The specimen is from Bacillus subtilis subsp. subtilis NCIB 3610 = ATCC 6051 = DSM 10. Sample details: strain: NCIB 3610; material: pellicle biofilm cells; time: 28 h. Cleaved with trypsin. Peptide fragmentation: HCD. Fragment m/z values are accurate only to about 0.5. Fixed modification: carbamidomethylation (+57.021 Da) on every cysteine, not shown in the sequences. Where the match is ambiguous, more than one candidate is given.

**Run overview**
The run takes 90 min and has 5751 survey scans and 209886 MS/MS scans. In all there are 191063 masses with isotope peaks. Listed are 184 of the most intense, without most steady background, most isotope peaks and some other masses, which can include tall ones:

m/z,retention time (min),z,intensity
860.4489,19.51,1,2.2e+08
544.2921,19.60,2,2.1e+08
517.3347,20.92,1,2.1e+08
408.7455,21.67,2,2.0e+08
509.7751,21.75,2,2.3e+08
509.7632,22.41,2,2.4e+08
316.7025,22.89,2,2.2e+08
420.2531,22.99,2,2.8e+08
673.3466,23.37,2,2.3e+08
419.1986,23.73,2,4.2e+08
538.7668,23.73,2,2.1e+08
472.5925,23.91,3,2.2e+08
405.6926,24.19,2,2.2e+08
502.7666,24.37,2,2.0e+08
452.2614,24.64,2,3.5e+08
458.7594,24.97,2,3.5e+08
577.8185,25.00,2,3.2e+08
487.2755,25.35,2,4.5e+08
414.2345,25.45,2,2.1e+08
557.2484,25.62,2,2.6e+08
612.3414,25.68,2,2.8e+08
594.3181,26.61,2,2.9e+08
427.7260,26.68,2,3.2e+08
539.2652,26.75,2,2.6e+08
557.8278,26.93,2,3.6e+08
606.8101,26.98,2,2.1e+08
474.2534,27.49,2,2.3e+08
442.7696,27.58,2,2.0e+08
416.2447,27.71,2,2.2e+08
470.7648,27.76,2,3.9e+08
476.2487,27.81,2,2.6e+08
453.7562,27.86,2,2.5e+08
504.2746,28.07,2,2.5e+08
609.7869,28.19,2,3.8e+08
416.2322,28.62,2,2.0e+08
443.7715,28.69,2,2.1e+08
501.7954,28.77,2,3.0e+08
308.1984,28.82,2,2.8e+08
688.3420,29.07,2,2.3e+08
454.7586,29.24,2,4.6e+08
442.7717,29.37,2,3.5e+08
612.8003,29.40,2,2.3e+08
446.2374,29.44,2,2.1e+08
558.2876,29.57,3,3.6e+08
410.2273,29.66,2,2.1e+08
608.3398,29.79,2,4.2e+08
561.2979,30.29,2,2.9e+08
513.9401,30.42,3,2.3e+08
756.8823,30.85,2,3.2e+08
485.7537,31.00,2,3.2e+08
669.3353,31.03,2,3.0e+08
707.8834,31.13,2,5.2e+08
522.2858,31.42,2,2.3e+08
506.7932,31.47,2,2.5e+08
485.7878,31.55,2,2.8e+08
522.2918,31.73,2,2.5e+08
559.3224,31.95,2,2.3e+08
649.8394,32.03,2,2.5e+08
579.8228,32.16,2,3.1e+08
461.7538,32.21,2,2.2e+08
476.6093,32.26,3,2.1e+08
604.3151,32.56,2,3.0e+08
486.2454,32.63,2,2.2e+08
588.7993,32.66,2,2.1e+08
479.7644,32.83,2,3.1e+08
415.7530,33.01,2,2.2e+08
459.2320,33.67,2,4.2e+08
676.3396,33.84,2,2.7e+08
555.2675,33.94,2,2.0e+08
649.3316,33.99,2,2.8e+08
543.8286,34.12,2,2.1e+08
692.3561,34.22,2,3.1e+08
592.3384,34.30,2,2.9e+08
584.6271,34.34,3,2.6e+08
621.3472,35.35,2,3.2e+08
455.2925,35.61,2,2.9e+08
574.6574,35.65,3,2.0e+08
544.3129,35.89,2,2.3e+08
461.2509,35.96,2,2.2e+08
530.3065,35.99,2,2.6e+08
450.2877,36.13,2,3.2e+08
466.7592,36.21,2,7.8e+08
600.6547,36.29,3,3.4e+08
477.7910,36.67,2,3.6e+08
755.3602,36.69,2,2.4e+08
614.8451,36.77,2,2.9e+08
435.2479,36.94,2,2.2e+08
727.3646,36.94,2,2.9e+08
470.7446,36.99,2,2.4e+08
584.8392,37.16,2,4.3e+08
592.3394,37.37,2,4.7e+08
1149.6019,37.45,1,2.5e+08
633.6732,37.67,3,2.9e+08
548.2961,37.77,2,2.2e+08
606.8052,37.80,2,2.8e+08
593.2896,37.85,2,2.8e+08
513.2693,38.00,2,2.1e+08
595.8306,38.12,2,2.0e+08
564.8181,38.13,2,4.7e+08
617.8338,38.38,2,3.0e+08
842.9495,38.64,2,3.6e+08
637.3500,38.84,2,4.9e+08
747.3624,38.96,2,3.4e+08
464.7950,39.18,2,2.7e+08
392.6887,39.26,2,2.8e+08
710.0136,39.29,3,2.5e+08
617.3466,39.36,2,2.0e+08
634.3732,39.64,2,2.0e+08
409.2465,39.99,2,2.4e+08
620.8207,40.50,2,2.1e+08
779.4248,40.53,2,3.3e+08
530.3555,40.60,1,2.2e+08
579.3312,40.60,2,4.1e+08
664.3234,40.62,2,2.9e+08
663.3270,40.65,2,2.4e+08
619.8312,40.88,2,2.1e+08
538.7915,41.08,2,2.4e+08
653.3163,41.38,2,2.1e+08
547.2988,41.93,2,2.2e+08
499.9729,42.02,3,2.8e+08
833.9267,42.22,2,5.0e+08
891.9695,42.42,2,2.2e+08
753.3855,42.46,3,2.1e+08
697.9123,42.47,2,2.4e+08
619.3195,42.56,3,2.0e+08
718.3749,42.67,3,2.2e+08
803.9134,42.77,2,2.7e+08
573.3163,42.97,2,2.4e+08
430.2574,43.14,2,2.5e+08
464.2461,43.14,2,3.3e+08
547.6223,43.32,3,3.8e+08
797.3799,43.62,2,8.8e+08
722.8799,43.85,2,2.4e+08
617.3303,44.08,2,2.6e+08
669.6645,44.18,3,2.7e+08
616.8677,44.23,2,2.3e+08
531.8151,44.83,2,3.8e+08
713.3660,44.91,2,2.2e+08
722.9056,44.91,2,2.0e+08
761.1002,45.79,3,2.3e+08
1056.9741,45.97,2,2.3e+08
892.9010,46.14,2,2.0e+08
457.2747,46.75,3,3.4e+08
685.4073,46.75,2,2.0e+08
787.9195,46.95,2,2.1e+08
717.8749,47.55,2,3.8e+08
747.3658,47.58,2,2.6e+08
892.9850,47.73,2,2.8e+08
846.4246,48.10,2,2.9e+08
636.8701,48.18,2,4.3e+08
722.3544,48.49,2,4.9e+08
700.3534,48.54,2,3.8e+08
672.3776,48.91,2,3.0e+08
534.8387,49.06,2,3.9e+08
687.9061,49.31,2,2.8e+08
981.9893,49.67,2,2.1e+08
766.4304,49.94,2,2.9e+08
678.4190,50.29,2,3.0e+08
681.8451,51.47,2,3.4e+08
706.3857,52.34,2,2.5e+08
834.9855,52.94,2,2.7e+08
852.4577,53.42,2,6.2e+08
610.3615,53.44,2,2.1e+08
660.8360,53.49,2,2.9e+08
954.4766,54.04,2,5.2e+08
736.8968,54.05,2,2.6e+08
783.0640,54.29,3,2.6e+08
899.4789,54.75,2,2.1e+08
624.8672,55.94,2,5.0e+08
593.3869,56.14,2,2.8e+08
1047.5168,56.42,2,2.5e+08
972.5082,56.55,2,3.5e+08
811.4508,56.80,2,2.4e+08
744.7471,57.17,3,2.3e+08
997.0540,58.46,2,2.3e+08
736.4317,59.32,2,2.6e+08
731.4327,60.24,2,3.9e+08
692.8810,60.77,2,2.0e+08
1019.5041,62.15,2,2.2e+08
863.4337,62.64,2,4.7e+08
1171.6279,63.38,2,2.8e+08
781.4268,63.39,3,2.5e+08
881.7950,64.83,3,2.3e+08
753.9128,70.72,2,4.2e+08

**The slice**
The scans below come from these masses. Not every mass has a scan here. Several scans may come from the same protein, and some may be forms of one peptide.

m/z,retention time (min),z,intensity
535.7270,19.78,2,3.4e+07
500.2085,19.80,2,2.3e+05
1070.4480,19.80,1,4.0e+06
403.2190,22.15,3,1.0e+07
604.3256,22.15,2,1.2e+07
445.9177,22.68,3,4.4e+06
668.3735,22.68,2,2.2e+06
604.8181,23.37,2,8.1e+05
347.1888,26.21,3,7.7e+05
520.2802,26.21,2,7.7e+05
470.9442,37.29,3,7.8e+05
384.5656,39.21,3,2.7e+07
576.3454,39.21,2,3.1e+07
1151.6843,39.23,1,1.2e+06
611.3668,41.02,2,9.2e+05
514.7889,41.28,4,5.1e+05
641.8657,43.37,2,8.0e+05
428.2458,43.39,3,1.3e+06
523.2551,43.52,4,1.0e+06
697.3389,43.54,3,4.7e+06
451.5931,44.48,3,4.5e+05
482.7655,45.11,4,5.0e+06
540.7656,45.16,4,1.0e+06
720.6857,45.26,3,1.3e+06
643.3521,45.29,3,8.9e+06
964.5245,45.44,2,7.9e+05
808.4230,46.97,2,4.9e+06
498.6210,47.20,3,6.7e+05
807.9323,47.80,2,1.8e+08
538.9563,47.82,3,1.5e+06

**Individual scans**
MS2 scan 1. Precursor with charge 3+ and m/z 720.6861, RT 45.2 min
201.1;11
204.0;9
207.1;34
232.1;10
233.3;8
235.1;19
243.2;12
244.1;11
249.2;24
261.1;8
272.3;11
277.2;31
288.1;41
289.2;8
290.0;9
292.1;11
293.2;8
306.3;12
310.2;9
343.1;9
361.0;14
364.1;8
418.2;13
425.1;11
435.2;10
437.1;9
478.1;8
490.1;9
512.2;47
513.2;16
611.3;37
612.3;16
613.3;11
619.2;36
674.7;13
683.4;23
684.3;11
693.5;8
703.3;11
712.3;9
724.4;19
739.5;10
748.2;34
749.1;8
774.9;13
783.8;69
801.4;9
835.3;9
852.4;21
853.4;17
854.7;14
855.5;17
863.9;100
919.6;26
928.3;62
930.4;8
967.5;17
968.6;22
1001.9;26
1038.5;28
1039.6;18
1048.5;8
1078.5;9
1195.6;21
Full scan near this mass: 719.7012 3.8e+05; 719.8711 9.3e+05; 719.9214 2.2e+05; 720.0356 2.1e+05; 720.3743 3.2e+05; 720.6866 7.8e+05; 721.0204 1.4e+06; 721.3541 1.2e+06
Top candidate: ASFECAEEK(+70.04)ADQLVSHLR - good
Source protein: Putative phosphoesterase YjcG (yjcG, O31629)
Peak identities:
288.1 → y2
425.1 → y3
512.2 → y4
611.3 → y5
306.3 → y5++
724.4 → y6
852.4 → y7
967.5 → y8
1038.5 → y9
683.4 → y11++
748.2 → y12++
783.8 → y13++
863.9 → y14++
928.3 → y15++
1001.9 → y16++
435.2 → b4
619.2 → y15+++ or y10++
513.2 → y4 isotope
612.3 → y5 isotope
1039.6 → y9 isotope

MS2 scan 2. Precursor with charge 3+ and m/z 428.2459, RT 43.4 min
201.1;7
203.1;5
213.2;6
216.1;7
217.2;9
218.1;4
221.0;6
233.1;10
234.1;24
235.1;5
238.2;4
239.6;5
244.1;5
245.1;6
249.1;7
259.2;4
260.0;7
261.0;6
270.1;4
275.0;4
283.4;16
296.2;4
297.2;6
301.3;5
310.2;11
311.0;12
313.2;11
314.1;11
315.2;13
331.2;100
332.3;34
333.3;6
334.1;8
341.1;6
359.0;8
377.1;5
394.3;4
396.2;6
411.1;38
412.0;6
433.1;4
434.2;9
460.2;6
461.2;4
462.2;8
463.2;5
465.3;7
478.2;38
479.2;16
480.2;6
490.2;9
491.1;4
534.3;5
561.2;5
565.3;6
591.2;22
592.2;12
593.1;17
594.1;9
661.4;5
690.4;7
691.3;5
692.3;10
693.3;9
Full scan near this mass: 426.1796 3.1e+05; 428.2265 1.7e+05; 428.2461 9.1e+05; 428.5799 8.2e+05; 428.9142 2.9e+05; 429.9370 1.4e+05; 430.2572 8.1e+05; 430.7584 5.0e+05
Top candidate: MKYGIVLFPSK - firm
Source protein: Putative phosphoesterase YjcG (yjcG, O31629)
Peak identities:
234.1 → y2
331.2 → y3
478.2 → y4
591.2 → y5
690.4 → y6
260.0 → b2
593.1 → b5
692.3 → b6
479.2 → y4 isotope

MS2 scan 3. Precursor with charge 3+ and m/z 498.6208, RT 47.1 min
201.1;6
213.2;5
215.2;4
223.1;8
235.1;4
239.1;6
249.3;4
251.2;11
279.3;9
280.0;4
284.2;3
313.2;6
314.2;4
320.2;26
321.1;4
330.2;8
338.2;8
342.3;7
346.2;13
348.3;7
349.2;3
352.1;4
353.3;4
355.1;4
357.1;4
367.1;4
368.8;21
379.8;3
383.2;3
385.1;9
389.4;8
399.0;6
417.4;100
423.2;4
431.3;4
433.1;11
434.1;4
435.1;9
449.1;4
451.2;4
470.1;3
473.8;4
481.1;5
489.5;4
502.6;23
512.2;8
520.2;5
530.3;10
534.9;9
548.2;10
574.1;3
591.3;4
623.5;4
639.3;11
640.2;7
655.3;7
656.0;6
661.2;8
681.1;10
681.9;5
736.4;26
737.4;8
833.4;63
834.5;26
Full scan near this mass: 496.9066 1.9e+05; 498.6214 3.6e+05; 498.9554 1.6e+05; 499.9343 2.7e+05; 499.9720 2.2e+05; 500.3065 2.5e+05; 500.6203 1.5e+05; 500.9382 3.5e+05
Top candidate: PSYSLIPPHLTLR - firm
Source protein: Putative phosphoesterase YjcG (yjcG, O31629)
Peak identities:
639.3 → y5
736.4 → y6
368.8 → y6++
833.4 → y7
417.4 → y7++
473.8 → y8++
530.3 → y9++
655.3 → y11++
435.1 → b4
548.2 → b5
661.2 → b6
320.2 → y5++ or a3
737.4 → y6 isotope
834.5 → y7 isotope

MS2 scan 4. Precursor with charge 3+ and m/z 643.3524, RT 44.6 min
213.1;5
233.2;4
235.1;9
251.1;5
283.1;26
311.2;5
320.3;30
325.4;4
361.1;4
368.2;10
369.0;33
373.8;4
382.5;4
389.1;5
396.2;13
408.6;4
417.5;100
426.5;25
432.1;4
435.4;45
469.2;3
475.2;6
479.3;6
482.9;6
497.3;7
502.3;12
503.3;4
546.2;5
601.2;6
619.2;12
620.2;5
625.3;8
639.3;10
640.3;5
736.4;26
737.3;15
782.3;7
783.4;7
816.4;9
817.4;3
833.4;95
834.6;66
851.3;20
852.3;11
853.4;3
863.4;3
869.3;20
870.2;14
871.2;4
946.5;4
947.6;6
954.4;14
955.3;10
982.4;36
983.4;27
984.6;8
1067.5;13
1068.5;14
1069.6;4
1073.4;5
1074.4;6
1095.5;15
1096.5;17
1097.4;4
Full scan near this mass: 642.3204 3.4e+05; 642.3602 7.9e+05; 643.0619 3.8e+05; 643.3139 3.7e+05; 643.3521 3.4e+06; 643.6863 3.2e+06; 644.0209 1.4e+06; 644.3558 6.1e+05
Relative to scan 3, this peptide measures about 434.19 Da heavier. The peaks in common include scan 3's y5, y6, y6++, y7 and y7++. Shifted by that mass: that scan's b4 to 869.3 (b7 here), b5 to 982.4 (b8 here), b6 to 1095.5 (b9 here).
Top candidate: RYDPSYSLIPPHLTLR - firm
Source protein: Putative phosphoesterase YjcG (yjcG, O31629)
Peak identities:
389.1 → y3
502.3 → y4
639.3 → y5
320.3 → y5++
736.4 → y6
369.0 → y6++
833.4 → y7
417.5 → y7++
946.5 → y8
619.2 → b5
782.3 → b6
869.3 → b7
435.4 → b7++
982.4 → b8
1095.5 → b9
816.4 → y7-NH3
601.2 → b5-H2O
851.3 → b7-H2O
503.3 → y4 isotope
620.2 → b5 isotope
640.3 → y5 isotope
737.3 → y6 isotope
817.4 → y7-NH3 isotope
834.6 → y7 isotope
870.2 → b7 isotope
983.4 → b8 isotope

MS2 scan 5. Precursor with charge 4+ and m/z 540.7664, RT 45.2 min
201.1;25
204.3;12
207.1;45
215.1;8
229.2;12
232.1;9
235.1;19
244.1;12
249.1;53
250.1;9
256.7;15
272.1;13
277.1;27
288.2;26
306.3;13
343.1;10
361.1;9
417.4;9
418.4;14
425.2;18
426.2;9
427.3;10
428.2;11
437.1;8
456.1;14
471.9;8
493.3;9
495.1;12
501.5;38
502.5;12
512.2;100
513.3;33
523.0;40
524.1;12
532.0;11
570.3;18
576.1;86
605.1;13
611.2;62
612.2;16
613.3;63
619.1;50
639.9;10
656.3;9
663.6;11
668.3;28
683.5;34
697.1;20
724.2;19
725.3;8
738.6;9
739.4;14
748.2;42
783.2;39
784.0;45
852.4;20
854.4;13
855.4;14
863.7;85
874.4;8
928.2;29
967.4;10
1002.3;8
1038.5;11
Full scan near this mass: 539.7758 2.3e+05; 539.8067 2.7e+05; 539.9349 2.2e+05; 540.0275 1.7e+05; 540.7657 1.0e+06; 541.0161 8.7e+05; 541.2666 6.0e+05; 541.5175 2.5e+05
The same neutral mass as scan 1, in a different charge state and at about the same time. Recurring here: scan 1's y5, y6, y7, y8, y9, y11++, y12++ and y14++.
Top candidate: ASFECAEEK(+70.04)ADQLVSHLR - good
Source protein: Putative phosphoesterase YjcG (yjcG, O31629)
Peak identities:
288.2 → y2
425.2 → y3
512.2 → y4
256.7 → y4++
611.2 → y5
724.2 → y6
852.4 → y7
967.4 → y8
1038.5 → y9
683.5 → y11++
748.2 → y12++
783.2 → y13++
863.7 → y14++
576.1 → y14+++
697.1 → y17+++
495.1 → y4-NH3
619.1 → y10++ or y15+++
513.3 → y4 isotope
612.2 → y5 isotope
725.3 → y6 isotope

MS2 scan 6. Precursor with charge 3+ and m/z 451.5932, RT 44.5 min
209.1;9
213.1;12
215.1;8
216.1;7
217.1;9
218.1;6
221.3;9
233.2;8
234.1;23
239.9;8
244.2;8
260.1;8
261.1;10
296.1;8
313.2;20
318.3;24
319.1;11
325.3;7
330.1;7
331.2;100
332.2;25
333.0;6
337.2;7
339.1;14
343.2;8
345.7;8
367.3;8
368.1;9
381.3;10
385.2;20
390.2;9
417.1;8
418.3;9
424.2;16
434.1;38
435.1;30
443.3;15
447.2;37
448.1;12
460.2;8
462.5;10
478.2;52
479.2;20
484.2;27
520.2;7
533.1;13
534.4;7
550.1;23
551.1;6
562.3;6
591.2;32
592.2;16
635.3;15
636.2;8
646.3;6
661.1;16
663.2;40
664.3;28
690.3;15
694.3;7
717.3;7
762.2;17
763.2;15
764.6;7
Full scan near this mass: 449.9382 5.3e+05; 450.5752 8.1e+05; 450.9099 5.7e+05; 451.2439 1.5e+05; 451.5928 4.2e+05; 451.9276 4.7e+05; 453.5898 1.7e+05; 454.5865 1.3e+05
Compared with scan 2, the neutral mass is about 70.04 Da heavier. Shared peaks include that scan's y2, y3, y4, y5 and y6. Shifted by that mass: scan 2's b2 to 330.1, b5 to 663.2, b6 to 762.2.
Top candidate: MK(+70.04)YGIVLFPSK - fair
Source protein: Putative phosphoesterase YjcG (yjcG, O31629), if the peptide is right
Peak identities:
234.1 → y2
331.2 → y3
478.2 → y4
591.2 → y5
296.1 → y5++
690.3 → y6
345.7 → y6++
330.1 → b2
550.1 → b4
663.2 → b5
762.2 → b6
533.1 → b4-NH3
479.2 → y4 isotope
551.1 → b4 isotope
592.2 → y5 isotope

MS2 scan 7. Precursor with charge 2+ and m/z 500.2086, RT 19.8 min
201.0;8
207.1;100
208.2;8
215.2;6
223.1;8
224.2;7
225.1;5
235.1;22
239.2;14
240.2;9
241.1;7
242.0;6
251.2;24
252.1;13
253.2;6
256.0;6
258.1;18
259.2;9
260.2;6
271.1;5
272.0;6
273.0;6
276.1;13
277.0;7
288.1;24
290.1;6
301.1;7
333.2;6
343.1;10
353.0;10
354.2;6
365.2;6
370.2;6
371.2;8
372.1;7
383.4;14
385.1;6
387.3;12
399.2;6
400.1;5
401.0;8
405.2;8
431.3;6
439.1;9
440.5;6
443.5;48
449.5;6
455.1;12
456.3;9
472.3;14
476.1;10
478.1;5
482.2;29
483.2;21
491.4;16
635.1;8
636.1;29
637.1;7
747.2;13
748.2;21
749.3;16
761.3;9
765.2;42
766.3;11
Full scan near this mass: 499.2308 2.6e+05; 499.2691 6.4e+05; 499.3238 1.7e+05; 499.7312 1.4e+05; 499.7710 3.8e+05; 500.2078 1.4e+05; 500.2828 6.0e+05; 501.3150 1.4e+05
Top candidate: SFECAEEK - firm
Source protein: Putative phosphoesterase YjcG (yjcG, O31629)
Peak identities:
276.1 → y2
405.2 → y3
476.1 → y4
636.1 → y5
765.2 → y6
383.4 → y6++
235.1 → b2
258.1 → y2-H2O
747.2 → y6-H2O
748.2 → y6-NH3
207.1 → a2
491.4 → precursor-H2O++
637.1 → y5 isotope
766.3 → y6 isotope

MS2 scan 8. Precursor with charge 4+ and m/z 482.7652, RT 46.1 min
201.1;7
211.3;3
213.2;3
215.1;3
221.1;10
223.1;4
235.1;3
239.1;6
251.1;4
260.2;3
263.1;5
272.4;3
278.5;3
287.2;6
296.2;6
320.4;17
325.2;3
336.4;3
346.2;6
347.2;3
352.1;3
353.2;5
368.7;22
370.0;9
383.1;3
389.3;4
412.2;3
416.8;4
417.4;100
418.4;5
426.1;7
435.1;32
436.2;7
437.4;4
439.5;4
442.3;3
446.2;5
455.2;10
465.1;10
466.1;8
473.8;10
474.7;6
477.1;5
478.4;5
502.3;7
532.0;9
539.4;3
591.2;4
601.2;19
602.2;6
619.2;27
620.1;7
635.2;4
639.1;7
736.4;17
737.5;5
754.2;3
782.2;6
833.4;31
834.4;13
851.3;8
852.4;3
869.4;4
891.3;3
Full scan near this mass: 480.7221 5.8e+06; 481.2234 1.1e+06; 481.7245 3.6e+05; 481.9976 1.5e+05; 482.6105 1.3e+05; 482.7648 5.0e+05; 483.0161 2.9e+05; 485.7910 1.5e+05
The same neutral mass as scan 4, at another charge, but 2 min later. Shared peaks include scan 4's b6, y3, y4, y5++, y6, y6++, y7 and y7++.
Top candidate: RYDPSYSLIPPHLTLR - firm
Source protein: Putative phosphoesterase YjcG (yjcG, O31629)
Peak identities:
389.3 → y3
502.3 → y4
320.4 → y5++
736.4 → y6
368.7 → y6++
833.4 → y7
417.4 → y7++
473.8 → y8++
435.1 → b3
619.2 → b5
782.2 → b6
601.2 → b5-H2O
851.3 → b7-H2O
436.2 → b3 isotope
620.1 → b5 isotope
737.5 → y6 isotope
834.4 → y7 isotope

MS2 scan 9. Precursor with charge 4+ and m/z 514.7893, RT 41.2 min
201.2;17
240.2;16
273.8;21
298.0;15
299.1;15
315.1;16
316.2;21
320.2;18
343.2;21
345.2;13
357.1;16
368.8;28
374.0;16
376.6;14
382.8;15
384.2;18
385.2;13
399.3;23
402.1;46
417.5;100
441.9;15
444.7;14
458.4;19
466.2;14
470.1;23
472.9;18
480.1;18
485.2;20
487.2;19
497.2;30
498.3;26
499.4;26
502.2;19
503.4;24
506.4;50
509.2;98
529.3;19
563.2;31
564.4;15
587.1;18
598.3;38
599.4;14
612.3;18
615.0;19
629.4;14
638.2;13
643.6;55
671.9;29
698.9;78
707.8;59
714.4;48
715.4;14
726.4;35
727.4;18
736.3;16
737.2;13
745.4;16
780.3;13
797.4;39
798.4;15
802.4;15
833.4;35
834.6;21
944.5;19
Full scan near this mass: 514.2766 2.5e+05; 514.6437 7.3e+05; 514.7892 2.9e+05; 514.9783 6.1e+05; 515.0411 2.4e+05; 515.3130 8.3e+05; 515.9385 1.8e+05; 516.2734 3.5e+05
Compared with scan 4, this peptide measures about 128.09 Da heavier. Recurring here: that scan's y4, y6, y7 and y7++. Shifted by that mass, divided by the ion's charge: that scan's b7++ to 499.4 (b8++ here).
Top candidate: KRYDPSYSLIPPHLTLR - firm
Source protein: Putative phosphoesterase YjcG (yjcG, O31629)
Peak identities:
502.2 → y4
736.3 → y6
833.4 → y7
417.5 → y7++
698.9 → y12++
643.6 → y16+++
563.2 → b4
499.4 → b8++
612.3 → b10++
564.4 → b4 isotope

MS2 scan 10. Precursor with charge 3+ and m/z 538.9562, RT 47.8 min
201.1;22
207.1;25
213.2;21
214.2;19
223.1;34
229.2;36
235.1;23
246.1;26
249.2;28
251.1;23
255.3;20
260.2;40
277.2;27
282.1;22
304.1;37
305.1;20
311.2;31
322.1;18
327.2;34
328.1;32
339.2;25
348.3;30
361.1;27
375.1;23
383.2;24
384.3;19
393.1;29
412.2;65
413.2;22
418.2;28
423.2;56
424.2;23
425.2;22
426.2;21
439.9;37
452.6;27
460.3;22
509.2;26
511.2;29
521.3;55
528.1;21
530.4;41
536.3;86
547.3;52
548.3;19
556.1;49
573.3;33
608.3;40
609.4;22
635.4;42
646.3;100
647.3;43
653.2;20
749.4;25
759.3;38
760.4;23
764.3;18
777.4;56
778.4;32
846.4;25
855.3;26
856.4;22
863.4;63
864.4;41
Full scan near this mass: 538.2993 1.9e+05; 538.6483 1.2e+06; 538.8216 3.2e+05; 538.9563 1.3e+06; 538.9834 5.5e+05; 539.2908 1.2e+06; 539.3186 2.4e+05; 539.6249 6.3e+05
Top candidate: YSSFAPVNNVIYIK - firm
Source protein: Putative phosphoesterase YjcG (yjcG, O31629)
Peak identities:
260.2 → y2
423.2 → y3
536.3 → y4
635.4 → y5
749.4 → y6
375.1 → y6++
863.4 → y7
530.4 → y9++
251.1 → b2
556.1 → b5
653.2 → b6
846.4 → y7-NH3
223.1 → a2
528.1 → a5
864.4 → y7 isotope

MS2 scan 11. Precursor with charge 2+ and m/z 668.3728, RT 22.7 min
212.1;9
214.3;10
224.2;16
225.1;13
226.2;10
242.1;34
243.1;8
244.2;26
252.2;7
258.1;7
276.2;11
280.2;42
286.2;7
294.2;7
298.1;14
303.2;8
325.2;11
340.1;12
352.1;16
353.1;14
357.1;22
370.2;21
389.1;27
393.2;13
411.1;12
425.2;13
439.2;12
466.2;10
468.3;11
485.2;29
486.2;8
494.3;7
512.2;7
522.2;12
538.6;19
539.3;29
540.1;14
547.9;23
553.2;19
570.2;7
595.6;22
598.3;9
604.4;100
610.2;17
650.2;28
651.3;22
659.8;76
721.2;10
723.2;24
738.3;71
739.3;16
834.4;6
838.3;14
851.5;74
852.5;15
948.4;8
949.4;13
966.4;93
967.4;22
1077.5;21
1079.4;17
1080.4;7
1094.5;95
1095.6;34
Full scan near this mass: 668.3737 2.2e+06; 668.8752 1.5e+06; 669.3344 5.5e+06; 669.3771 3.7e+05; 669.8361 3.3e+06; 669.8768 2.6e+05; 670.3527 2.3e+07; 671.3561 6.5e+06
Top candidate: KLQDLANSYRK - firm
Source protein: Putative phosphoesterase YjcG (yjcG, O31629)
Peak identities:
303.2 → y2
466.2 → y3
553.2 → y4
738.3 → y6
851.5 → y7
966.4 → y8
1094.5 → y9
547.9 → y9++
604.4 → y10++
242.1 → b2
370.2 → b3
485.2 → b4
598.3 → b5
286.2 → y2-NH3
834.4 → y7-NH3
949.4 → y8-NH3
1077.5 → y9-NH3
224.2 → b2-H2O
352.1 → b3-H2O
570.2 → a5
659.8 → precursor-H2O++
486.2 → b4 isotope
739.3 → y6 isotope
852.5 → y7 isotope
967.4 → y8 isotope
1095.6 → y9 isotope

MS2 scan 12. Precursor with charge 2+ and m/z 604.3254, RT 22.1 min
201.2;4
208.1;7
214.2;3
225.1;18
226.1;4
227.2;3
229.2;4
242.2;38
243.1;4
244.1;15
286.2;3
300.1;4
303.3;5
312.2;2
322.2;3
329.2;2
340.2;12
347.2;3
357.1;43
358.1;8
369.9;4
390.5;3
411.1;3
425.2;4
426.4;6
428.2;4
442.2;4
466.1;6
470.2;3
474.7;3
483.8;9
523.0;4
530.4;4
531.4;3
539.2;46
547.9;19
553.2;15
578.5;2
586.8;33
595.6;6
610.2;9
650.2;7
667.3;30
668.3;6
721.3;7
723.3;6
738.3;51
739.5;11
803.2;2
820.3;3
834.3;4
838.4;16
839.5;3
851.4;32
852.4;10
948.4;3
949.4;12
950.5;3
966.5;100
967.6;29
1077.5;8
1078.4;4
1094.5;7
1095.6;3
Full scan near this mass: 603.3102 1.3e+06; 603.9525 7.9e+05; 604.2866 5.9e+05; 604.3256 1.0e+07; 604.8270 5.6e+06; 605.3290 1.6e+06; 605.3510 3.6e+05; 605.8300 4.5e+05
Against scan 11, the neutral mass is about 128.09 Da lighter. Shared peaks include that scan's y2, y3, y4, y6, y7, y8, y9 and y9++. Shifted by that mass: scan 11's b3 to 242.2 (b2 here), b4 to 357.1 (b3 here), b5 to 470.2 (b4 here).
Top candidate: LQDLANSYRK - firm
Source protein: Putative phosphoesterase YjcG (yjcG, O31629)
Peak identities:
303.3 → y2
466.1 → y3
553.2 → y4
667.3 → y5
738.3 → y6
851.4 → y7
966.5 → y8
483.8 → y8++
1094.5 → y9
547.9 → y9++
242.2 → b2
357.1 → b3
470.2 → b4
286.2 → y2-NH3
650.2 → y5-NH3
721.3 → y6-NH3
834.3 → y7-NH3
948.4 → y8-H2O
949.4 → y8-NH3
1077.5 → y9-NH3
225.1 → b2-NH3
340.2 → b3-NH3
214.2 → a2
329.2 → a3
442.2 → a4
358.1 → b3 isotope
668.3 → y5 isotope
739.5 → y6 isotope
852.4 → y7 isotope
950.5 → y8-NH3 isotope
967.6 → y8 isotope
1078.4 → y9-NH3 isotope
1095.6 → y9 isotope

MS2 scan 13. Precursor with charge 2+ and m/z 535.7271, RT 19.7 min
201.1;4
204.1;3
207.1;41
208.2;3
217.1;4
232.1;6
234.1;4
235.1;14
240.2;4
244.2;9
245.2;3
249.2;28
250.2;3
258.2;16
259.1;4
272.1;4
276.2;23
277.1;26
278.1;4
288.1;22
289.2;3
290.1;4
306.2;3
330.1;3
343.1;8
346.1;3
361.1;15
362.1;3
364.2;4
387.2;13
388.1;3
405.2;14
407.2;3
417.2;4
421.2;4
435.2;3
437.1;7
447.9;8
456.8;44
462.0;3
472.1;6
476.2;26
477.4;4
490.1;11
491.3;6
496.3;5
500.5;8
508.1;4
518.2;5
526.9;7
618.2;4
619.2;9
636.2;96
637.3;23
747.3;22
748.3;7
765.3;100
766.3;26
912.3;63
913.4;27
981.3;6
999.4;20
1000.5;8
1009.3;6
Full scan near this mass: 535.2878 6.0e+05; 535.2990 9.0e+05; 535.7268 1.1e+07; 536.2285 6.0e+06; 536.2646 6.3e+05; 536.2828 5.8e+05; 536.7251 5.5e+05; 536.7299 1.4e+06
Against scan 7, this peptide measures about 71.04 Da heavier. The two peak together, so the shorter may have broken off the longer in the ion source. Recurring here: scan 7's y2, y3, y4, y5 and y6. Moved by the same mass: scan 7's b2 to 306.2 (b3 here).
Top candidate: ASFECAEEK - firm
Source protein: Putative phosphoesterase YjcG (yjcG, O31629)
Peak identities:
276.2 → y2
405.2 → y3
476.2 → y4
636.2 → y5
765.3 → y6
912.3 → y7
456.8 → y7++
999.4 → y8
500.5 → y8++
306.2 → b3
435.2 → b4
258.2 → y2-H2O
387.2 → y3-H2O
618.2 → y5-H2O
619.2 → y5-NH3
747.3 → y6-H2O
981.3 → y8-H2O
288.1 → b3-H2O
417.2 → b4-H2O
407.2 → a4
477.4 → y4 isotope
637.3 → y5 isotope
766.3 → y6 isotope
913.4 → y7 isotope
1000.5 → y8 isotope

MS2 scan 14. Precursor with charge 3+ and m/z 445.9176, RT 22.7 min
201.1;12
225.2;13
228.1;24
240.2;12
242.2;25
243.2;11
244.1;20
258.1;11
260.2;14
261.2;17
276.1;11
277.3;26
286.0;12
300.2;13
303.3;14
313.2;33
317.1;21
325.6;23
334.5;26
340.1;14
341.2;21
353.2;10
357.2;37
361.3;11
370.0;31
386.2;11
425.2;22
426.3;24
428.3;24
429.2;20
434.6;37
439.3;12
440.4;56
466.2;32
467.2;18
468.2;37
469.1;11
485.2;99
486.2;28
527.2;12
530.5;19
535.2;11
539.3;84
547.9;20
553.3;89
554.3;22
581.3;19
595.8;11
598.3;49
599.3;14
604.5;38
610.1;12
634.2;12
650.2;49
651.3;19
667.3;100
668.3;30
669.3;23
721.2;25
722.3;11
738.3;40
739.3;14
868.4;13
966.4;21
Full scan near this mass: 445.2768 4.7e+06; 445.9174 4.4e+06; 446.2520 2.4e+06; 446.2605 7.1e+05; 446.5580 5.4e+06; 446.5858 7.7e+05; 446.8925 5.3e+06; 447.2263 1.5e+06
Same neutral mass as scan 11, at another charge and at about the same time. The peaks in common include that scan's b4, b5, y3, y4, y6, y8, y9++ and y10++.
Top candidate: KLQDLANSYRK - firm
Source protein: Putative phosphoesterase YjcG (yjcG, O31629)
Peak identities:
466.2 → y3
553.3 → y4
277.3 → y4++
667.3 → y5
738.3 → y6
426.3 → y7++
966.4 → y8
547.9 → y9++
604.5 → y10++
242.2 → b2
485.2 → b4
598.3 → b5
535.2 → y4-H2O
468.2 → b4-NH3
469.1 → b4-NH3 isotope
486.2 → b4 isotope
554.3 → y4 isotope
599.3 → b5 isotope
668.3 → y5 isotope
739.3 → y6 isotope

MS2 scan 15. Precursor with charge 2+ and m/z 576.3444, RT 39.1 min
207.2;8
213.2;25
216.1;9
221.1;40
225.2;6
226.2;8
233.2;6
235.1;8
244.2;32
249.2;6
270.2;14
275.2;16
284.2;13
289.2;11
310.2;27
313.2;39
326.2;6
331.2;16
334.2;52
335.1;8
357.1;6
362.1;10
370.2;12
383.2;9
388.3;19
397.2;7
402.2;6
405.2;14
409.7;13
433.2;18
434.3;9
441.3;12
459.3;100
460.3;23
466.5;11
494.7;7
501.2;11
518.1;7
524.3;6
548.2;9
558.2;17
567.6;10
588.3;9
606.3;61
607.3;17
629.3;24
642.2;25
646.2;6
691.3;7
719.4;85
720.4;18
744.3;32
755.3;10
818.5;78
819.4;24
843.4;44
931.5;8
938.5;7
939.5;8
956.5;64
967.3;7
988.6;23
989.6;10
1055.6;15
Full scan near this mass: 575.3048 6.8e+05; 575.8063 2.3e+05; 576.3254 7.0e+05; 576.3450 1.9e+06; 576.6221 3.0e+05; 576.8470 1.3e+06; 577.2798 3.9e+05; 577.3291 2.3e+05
Top candidate: YGIVLFPSKK - firm
Source protein: Putative phosphoesterase YjcG (yjcG, O31629)
Peak identities:
275.2 → y2
362.1 → y3
459.3 → y4
606.3 → y5
719.4 → y6
818.5 → y7
409.7 → y7++
931.5 → y8
466.5 → y8++
988.6 → y9
221.1 → b2
334.2 → b3
433.2 → b4
441.3 → y4-H2O
405.2 → a4
460.3 → y4 isotope
607.3 → y5 isotope
720.4 → y6 isotope
819.4 → y7 isotope
989.6 → y9 isotope

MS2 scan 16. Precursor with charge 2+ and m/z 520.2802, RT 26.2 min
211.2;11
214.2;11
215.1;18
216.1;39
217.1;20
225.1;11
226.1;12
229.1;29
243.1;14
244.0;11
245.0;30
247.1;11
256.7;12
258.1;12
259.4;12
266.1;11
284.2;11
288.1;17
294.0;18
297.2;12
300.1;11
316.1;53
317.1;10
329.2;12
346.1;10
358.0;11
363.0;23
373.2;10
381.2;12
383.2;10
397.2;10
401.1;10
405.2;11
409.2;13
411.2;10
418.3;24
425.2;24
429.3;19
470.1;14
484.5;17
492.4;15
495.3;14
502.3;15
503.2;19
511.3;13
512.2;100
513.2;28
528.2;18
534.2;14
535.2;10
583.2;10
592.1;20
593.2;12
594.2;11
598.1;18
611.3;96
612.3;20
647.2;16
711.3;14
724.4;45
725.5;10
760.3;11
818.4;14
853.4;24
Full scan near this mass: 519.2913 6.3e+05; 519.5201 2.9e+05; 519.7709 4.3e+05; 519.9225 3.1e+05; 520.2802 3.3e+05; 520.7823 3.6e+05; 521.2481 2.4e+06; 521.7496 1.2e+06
Against scan 1, this peptide measures about 1120.49 Da lighter. Recurring here: that scan's y2, y3, y4, y5 and y6.
Top candidate: ADQ(+0.98)LVSHLR - firm
Source protein: Putative phosphoesterase YjcG (yjcG, O31629)
Peak identities:
288.1 → y2
425.2 → y3
512.2 → y4
611.3 → y5
724.4 → y6
853.4 → y7
316.1 → b3
528.2 → b5
411.2 → b4-H2O
513.2 → y4 isotope
612.3 → y5 isotope
725.5 → y6 isotope

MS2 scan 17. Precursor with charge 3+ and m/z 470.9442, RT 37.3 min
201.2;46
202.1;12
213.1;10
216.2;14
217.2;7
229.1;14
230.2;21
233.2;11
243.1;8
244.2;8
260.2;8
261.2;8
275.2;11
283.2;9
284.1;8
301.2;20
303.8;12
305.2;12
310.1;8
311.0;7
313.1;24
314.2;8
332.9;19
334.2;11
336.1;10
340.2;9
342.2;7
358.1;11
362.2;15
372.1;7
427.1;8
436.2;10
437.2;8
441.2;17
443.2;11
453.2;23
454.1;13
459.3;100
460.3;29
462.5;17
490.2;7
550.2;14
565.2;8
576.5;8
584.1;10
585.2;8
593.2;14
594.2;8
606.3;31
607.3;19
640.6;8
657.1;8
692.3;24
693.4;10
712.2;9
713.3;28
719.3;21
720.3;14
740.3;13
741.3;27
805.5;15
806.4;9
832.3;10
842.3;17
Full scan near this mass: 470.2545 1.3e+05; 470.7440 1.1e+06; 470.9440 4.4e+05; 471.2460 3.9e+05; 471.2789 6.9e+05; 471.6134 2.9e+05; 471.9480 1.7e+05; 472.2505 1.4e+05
Relative to scan 2, this peptide measures about 128.09 Da heavier. Recurring here: scan 2's b2, b5 and b6. Shifted by that mass: scan 2's y2 to 362.2 (y3 here), y3 to 459.3 (y4 here), y4 to 606.3 (y5 here).
Top candidate: MKYGIVLFPSKK - firm
Source protein: Putative phosphoesterase YjcG (yjcG, O31629)
Peak identities:
275.2 → y2
362.2 → y3
459.3 → y4
230.2 → y4++
606.3 → y5
303.8 → y5++
576.5 → y10++
640.6 → y11++
260.2 → b2
593.2 → b5
692.3 → b6
805.5 → b7
441.2 → y4-H2O
243.1 → b2-NH3
565.2 → a5
460.3 → y4 isotope
693.4 → b6 isotope
806.4 → b7 isotope

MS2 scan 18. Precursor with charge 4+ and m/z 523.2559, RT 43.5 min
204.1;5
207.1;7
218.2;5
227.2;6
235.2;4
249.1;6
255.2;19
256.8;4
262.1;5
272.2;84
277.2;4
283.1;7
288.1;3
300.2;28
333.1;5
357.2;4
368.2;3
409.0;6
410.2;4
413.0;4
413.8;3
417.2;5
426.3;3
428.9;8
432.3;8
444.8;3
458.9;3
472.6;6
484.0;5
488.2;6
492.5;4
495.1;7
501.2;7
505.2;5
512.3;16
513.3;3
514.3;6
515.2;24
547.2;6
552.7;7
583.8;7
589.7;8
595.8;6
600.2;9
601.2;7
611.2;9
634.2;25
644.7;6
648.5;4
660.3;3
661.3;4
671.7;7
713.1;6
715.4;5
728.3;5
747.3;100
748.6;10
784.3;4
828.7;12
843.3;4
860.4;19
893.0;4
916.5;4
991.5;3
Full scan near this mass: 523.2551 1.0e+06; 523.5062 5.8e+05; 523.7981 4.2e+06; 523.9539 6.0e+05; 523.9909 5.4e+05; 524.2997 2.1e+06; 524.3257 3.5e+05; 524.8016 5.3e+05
Against scan 1, this peptide measures about 70.04 Da lighter. The peaks in common include scan 1's y4. Moved by the same mass, divided by the ion's charge: scan 1's y12++ to 713.1, y13++ to 748.6, y14++ to 828.7.
Top candidate: ASFECAEEKADQLVSHLR - firm
Source protein: Putative phosphoesterase YjcG (yjcG, O31629)
Peak identities:
512.3 → y4
583.8 → y10++
713.1 → y12++
748.6 → y13++
828.7 → y14++
417.2 → b4-H2O
513.3 → y4 isotope

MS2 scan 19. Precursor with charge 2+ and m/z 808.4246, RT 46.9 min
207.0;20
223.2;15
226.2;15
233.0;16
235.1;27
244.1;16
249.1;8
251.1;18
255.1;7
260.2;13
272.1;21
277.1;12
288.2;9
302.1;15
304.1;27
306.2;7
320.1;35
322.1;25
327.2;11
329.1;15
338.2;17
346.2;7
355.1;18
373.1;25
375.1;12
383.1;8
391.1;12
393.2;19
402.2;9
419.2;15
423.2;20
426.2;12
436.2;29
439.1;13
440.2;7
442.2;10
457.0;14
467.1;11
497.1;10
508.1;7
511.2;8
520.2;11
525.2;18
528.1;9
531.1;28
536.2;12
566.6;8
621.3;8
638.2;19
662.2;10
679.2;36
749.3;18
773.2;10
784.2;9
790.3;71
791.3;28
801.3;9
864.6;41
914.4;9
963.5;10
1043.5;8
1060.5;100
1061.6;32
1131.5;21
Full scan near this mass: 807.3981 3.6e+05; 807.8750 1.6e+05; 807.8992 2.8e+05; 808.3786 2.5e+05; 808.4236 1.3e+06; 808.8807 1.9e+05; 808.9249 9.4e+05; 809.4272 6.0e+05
Compared with scan 10, the neutral mass is about 0.99 Da heavier. Shared peaks include that scan's b2, y2, y3, y4 and y6.
Top candidate: YSSFAPVN(+0.98)NVIYIK - good; alternatively YSSFAPVNN(+0.98)VIYIK - speculative
Source protein: Putative phosphoesterase YjcG (yjcG, O31629)
Peak identities (top candidate):
260.2 → y2
423.2 → y3
536.2 → y4
749.3 → y6
864.6 → y7
963.5 → y8
1060.5 → y9
1131.5 → y10
566.6 → y10++
251.1 → b2
338.2 → b3
233.0 → b2-H2O
320.1 → b3-H2O
467.1 → b4-H2O
223.2 → a2
1061.6 → y9 isotope

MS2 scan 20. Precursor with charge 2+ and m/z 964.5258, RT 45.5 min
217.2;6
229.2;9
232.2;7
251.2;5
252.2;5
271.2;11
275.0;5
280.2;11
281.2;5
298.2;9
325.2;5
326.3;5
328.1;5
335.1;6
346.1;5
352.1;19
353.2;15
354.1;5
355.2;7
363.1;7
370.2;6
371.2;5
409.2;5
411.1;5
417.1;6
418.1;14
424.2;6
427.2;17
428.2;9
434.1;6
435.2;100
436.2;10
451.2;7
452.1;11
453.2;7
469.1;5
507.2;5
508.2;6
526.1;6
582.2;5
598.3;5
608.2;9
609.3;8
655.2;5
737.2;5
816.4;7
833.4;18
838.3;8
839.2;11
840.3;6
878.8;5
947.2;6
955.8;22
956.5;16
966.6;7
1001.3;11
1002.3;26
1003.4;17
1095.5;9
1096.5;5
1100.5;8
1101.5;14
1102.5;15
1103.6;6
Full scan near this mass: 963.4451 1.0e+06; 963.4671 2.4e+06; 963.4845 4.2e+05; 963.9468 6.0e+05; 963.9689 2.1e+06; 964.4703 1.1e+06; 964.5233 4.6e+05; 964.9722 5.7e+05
Top candidate: RYDPSYSLIPPHLTLR - tentative
Source protein: Putative phosphoesterase YjcG (yjcG, O31629), if the peptide is right
Peak identities:
833.4 → y7
435.2 → b3
1095.5 → b9
271.2 → y2-NH3
816.4 → y7-NH3
417.1 → b3-H2O
418.1 → b3-NH3
955.8 → precursor-H2O++
436.2 → b3 isotope
1096.5 → b9 isotope

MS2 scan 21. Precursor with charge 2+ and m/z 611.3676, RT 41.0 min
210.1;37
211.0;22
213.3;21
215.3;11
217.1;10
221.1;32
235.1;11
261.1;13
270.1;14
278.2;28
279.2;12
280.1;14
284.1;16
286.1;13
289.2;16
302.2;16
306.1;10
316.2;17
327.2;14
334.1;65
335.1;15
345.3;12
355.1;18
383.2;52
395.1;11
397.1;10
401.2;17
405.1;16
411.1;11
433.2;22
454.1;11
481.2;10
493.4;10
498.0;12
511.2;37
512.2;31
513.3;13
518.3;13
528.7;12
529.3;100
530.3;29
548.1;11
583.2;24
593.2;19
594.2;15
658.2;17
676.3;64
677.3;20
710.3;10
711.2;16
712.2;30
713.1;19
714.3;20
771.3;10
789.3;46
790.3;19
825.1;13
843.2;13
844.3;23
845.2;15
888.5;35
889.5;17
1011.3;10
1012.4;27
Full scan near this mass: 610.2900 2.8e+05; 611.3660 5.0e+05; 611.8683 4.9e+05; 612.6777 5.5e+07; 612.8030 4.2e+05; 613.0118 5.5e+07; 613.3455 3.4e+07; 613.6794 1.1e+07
Against scan 15, this peptide measures about 70.05 Da heavier. Recurring here: scan 15's b2, b3 and b4. Shifted by that mass: that scan's y2 to 345.3, y4 to 529.3, y5 to 676.3, y6 to 789.3, y7 to 888.5.
Top candidate: YGIVLFPSK(+70.04)K - fair; alternatively YGIVLFPSKK(+70.04) - speculative
Source protein: Putative phosphoesterase YjcG (yjcG, O31629)
Peak identities (top candidate):
345.3 → y2
529.3 → y4
676.3 → y5
789.3 → y6
888.5 → y7
221.1 → b2
334.1 → b3
433.2 → b4
327.2 → y2-H2O
316.2 → b3-H2O
306.1 → a3
405.1 → a4
530.3 → y4 isotope
677.3 → y5 isotope
889.5 → y7 isotope

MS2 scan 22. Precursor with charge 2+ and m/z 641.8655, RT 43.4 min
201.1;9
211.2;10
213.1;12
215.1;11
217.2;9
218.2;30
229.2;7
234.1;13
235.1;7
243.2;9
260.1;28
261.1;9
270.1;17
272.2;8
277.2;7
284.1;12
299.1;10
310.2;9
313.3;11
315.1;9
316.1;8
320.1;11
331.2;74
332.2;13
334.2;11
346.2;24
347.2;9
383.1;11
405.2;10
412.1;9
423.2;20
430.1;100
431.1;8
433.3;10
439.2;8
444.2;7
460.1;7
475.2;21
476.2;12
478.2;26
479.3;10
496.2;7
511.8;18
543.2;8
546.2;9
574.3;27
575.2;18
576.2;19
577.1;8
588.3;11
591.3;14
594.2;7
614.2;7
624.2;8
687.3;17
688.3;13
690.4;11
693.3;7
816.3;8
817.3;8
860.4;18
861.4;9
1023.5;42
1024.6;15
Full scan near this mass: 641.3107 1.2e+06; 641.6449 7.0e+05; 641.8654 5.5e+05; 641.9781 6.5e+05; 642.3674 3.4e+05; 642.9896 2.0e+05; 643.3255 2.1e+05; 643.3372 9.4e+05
Same neutral mass as scan 2, in a different charge state and at about the same time. Shared peaks include that scan's b2, y2, y3, y4, y5 and y6.
Top candidate: MKYGIVLFPSK - firm
Source protein: Putative phosphoesterase YjcG (yjcG, O31629)
Peak identities:
234.1 → y2
331.2 → y3
478.2 → y4
591.3 → y5
690.4 → y6
860.4 → y8
1023.5 → y9
260.1 → b2
423.2 → b3
460.1 → y4-H2O
574.3 → y5-NH3
405.2 → b3-H2O
576.2 → b5-NH3 or y10++
479.3 → y4 isotope
861.4 → y8 isotope
1024.6 → y9 isotope

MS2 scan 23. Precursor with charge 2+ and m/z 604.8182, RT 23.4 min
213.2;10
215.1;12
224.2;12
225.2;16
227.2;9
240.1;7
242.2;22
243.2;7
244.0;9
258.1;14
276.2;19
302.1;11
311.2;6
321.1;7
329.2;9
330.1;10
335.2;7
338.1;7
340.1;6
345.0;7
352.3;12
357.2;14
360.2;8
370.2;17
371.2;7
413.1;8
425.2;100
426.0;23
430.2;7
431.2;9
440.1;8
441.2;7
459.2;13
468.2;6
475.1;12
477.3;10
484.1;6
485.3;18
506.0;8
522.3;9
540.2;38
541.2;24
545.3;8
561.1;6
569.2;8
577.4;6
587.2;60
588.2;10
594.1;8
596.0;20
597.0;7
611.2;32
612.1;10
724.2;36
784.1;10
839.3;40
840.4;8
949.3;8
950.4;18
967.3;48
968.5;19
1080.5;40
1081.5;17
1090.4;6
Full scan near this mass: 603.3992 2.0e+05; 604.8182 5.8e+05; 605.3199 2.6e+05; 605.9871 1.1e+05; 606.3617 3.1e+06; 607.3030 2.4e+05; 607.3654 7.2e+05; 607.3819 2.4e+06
Compared with scan 14, this peptide measures about 127.11 Da lighter. Recurring here: scan 14's b2 and b4. Moved by the same mass, divided by the ion's charge: scan 14's y5 to 540.2 (y4 here), y6 to 611.2 (y5 here), y8 to 839.3 (y7 here), y9++ to 484.1 (y8++ here).
Top candidate: KLQDLAN(+0.98)SYR - firm
Source protein: Putative phosphoesterase YjcG (yjcG, O31629)
Peak identities:
338.1 → y2
425.2 → y3
540.2 → y4
611.2 → y5
724.2 → y6
839.3 → y7
967.3 → y8
484.1 → y8++
1080.5 → y9
242.2 → b2
370.2 → b3
485.3 → b4
335.2 → b6++
321.1 → y2-NH3
594.1 → y5-NH3
224.2 → b2-H2O
225.2 → b2-NH3
352.3 → b3-H2O
468.2 → b4-NH3
596.0 → precursor-H2O++
426.0 → y3 isotope
612.1 → y5 isotope
840.4 → y7 isotope
968.5 → y8 isotope
1081.5 → y9 isotope

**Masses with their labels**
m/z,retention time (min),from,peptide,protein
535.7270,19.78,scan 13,ASFECAEEK,yjcG
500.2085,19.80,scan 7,SFECAEEK,yjcG
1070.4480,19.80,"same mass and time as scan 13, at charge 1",ASFECAEEK,yjcG
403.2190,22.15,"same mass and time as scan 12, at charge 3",LQDLANSYRK,yjcG
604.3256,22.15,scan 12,LQDLANSYRK,yjcG
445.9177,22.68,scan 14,KLQDLANSYRK,yjcG
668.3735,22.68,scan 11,KLQDLANSYRK,yjcG
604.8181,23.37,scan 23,KLQDLAN(+0.98)SYR,yjcG
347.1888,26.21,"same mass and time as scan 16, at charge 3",ADQ(+0.98)LVSHLR,yjcG
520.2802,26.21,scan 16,ADQ(+0.98)LVSHLR,yjcG
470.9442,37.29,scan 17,MKYGIVLFPSKK,yjcG
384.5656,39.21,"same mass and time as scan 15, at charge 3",YGIVLFPSKK,yjcG
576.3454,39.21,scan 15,YGIVLFPSKK,yjcG
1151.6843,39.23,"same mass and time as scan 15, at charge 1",YGIVLFPSKK,yjcG
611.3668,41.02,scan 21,YGIVLFPSK(+70.04)K (site uncertain),yjcG
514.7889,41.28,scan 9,KRYDPSYSLIPPHLTLR,yjcG
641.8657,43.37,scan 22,MKYGIVLFPSK,yjcG
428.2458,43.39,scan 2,MKYGIVLFPSK,yjcG
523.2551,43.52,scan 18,ASFECAEEKADQLVSHLR,yjcG
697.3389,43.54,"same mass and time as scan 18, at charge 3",ASFECAEEKADQLVSHLR,yjcG
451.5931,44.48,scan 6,MK(+70.04)YGIVLFPSK (uncertain),"yjcG, if the peptide is right"
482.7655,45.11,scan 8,RYDPSYSLIPPHLTLR,yjcG
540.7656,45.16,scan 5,ASFECAEEK(+70.04)ADQLVSHLR,yjcG
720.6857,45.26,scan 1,ASFECAEEK(+70.04)ADQLVSHLR,yjcG
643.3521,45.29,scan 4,RYDPSYSLIPPHLTLR,yjcG
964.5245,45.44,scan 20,RYDPSYSLIPPHLTLR (uncertain),"yjcG, if the peptide is right"
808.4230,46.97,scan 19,YSSFAPVN(+0.98)NVIYIK (site uncertain),yjcG
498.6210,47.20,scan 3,PSYSLIPPHLTLR,yjcG
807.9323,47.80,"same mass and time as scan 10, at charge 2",YSSFAPVNNVIYIK,yjcG
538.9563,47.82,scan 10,YSSFAPVNNVIYIK,yjcG

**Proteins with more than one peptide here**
- Scans 1, 2, 3, 4, 5, 7, 8, 9, 10, 11, 12, 13, 14, 15, 16, 17, 18, 19, 21, 22 and 23: 14 peptides of Putative phosphoesterase YjcG (yjcG, O31629). These scans cover residues 1-56 and 72-85 of its 171 residues. Scans 6 and 20 may belong here too.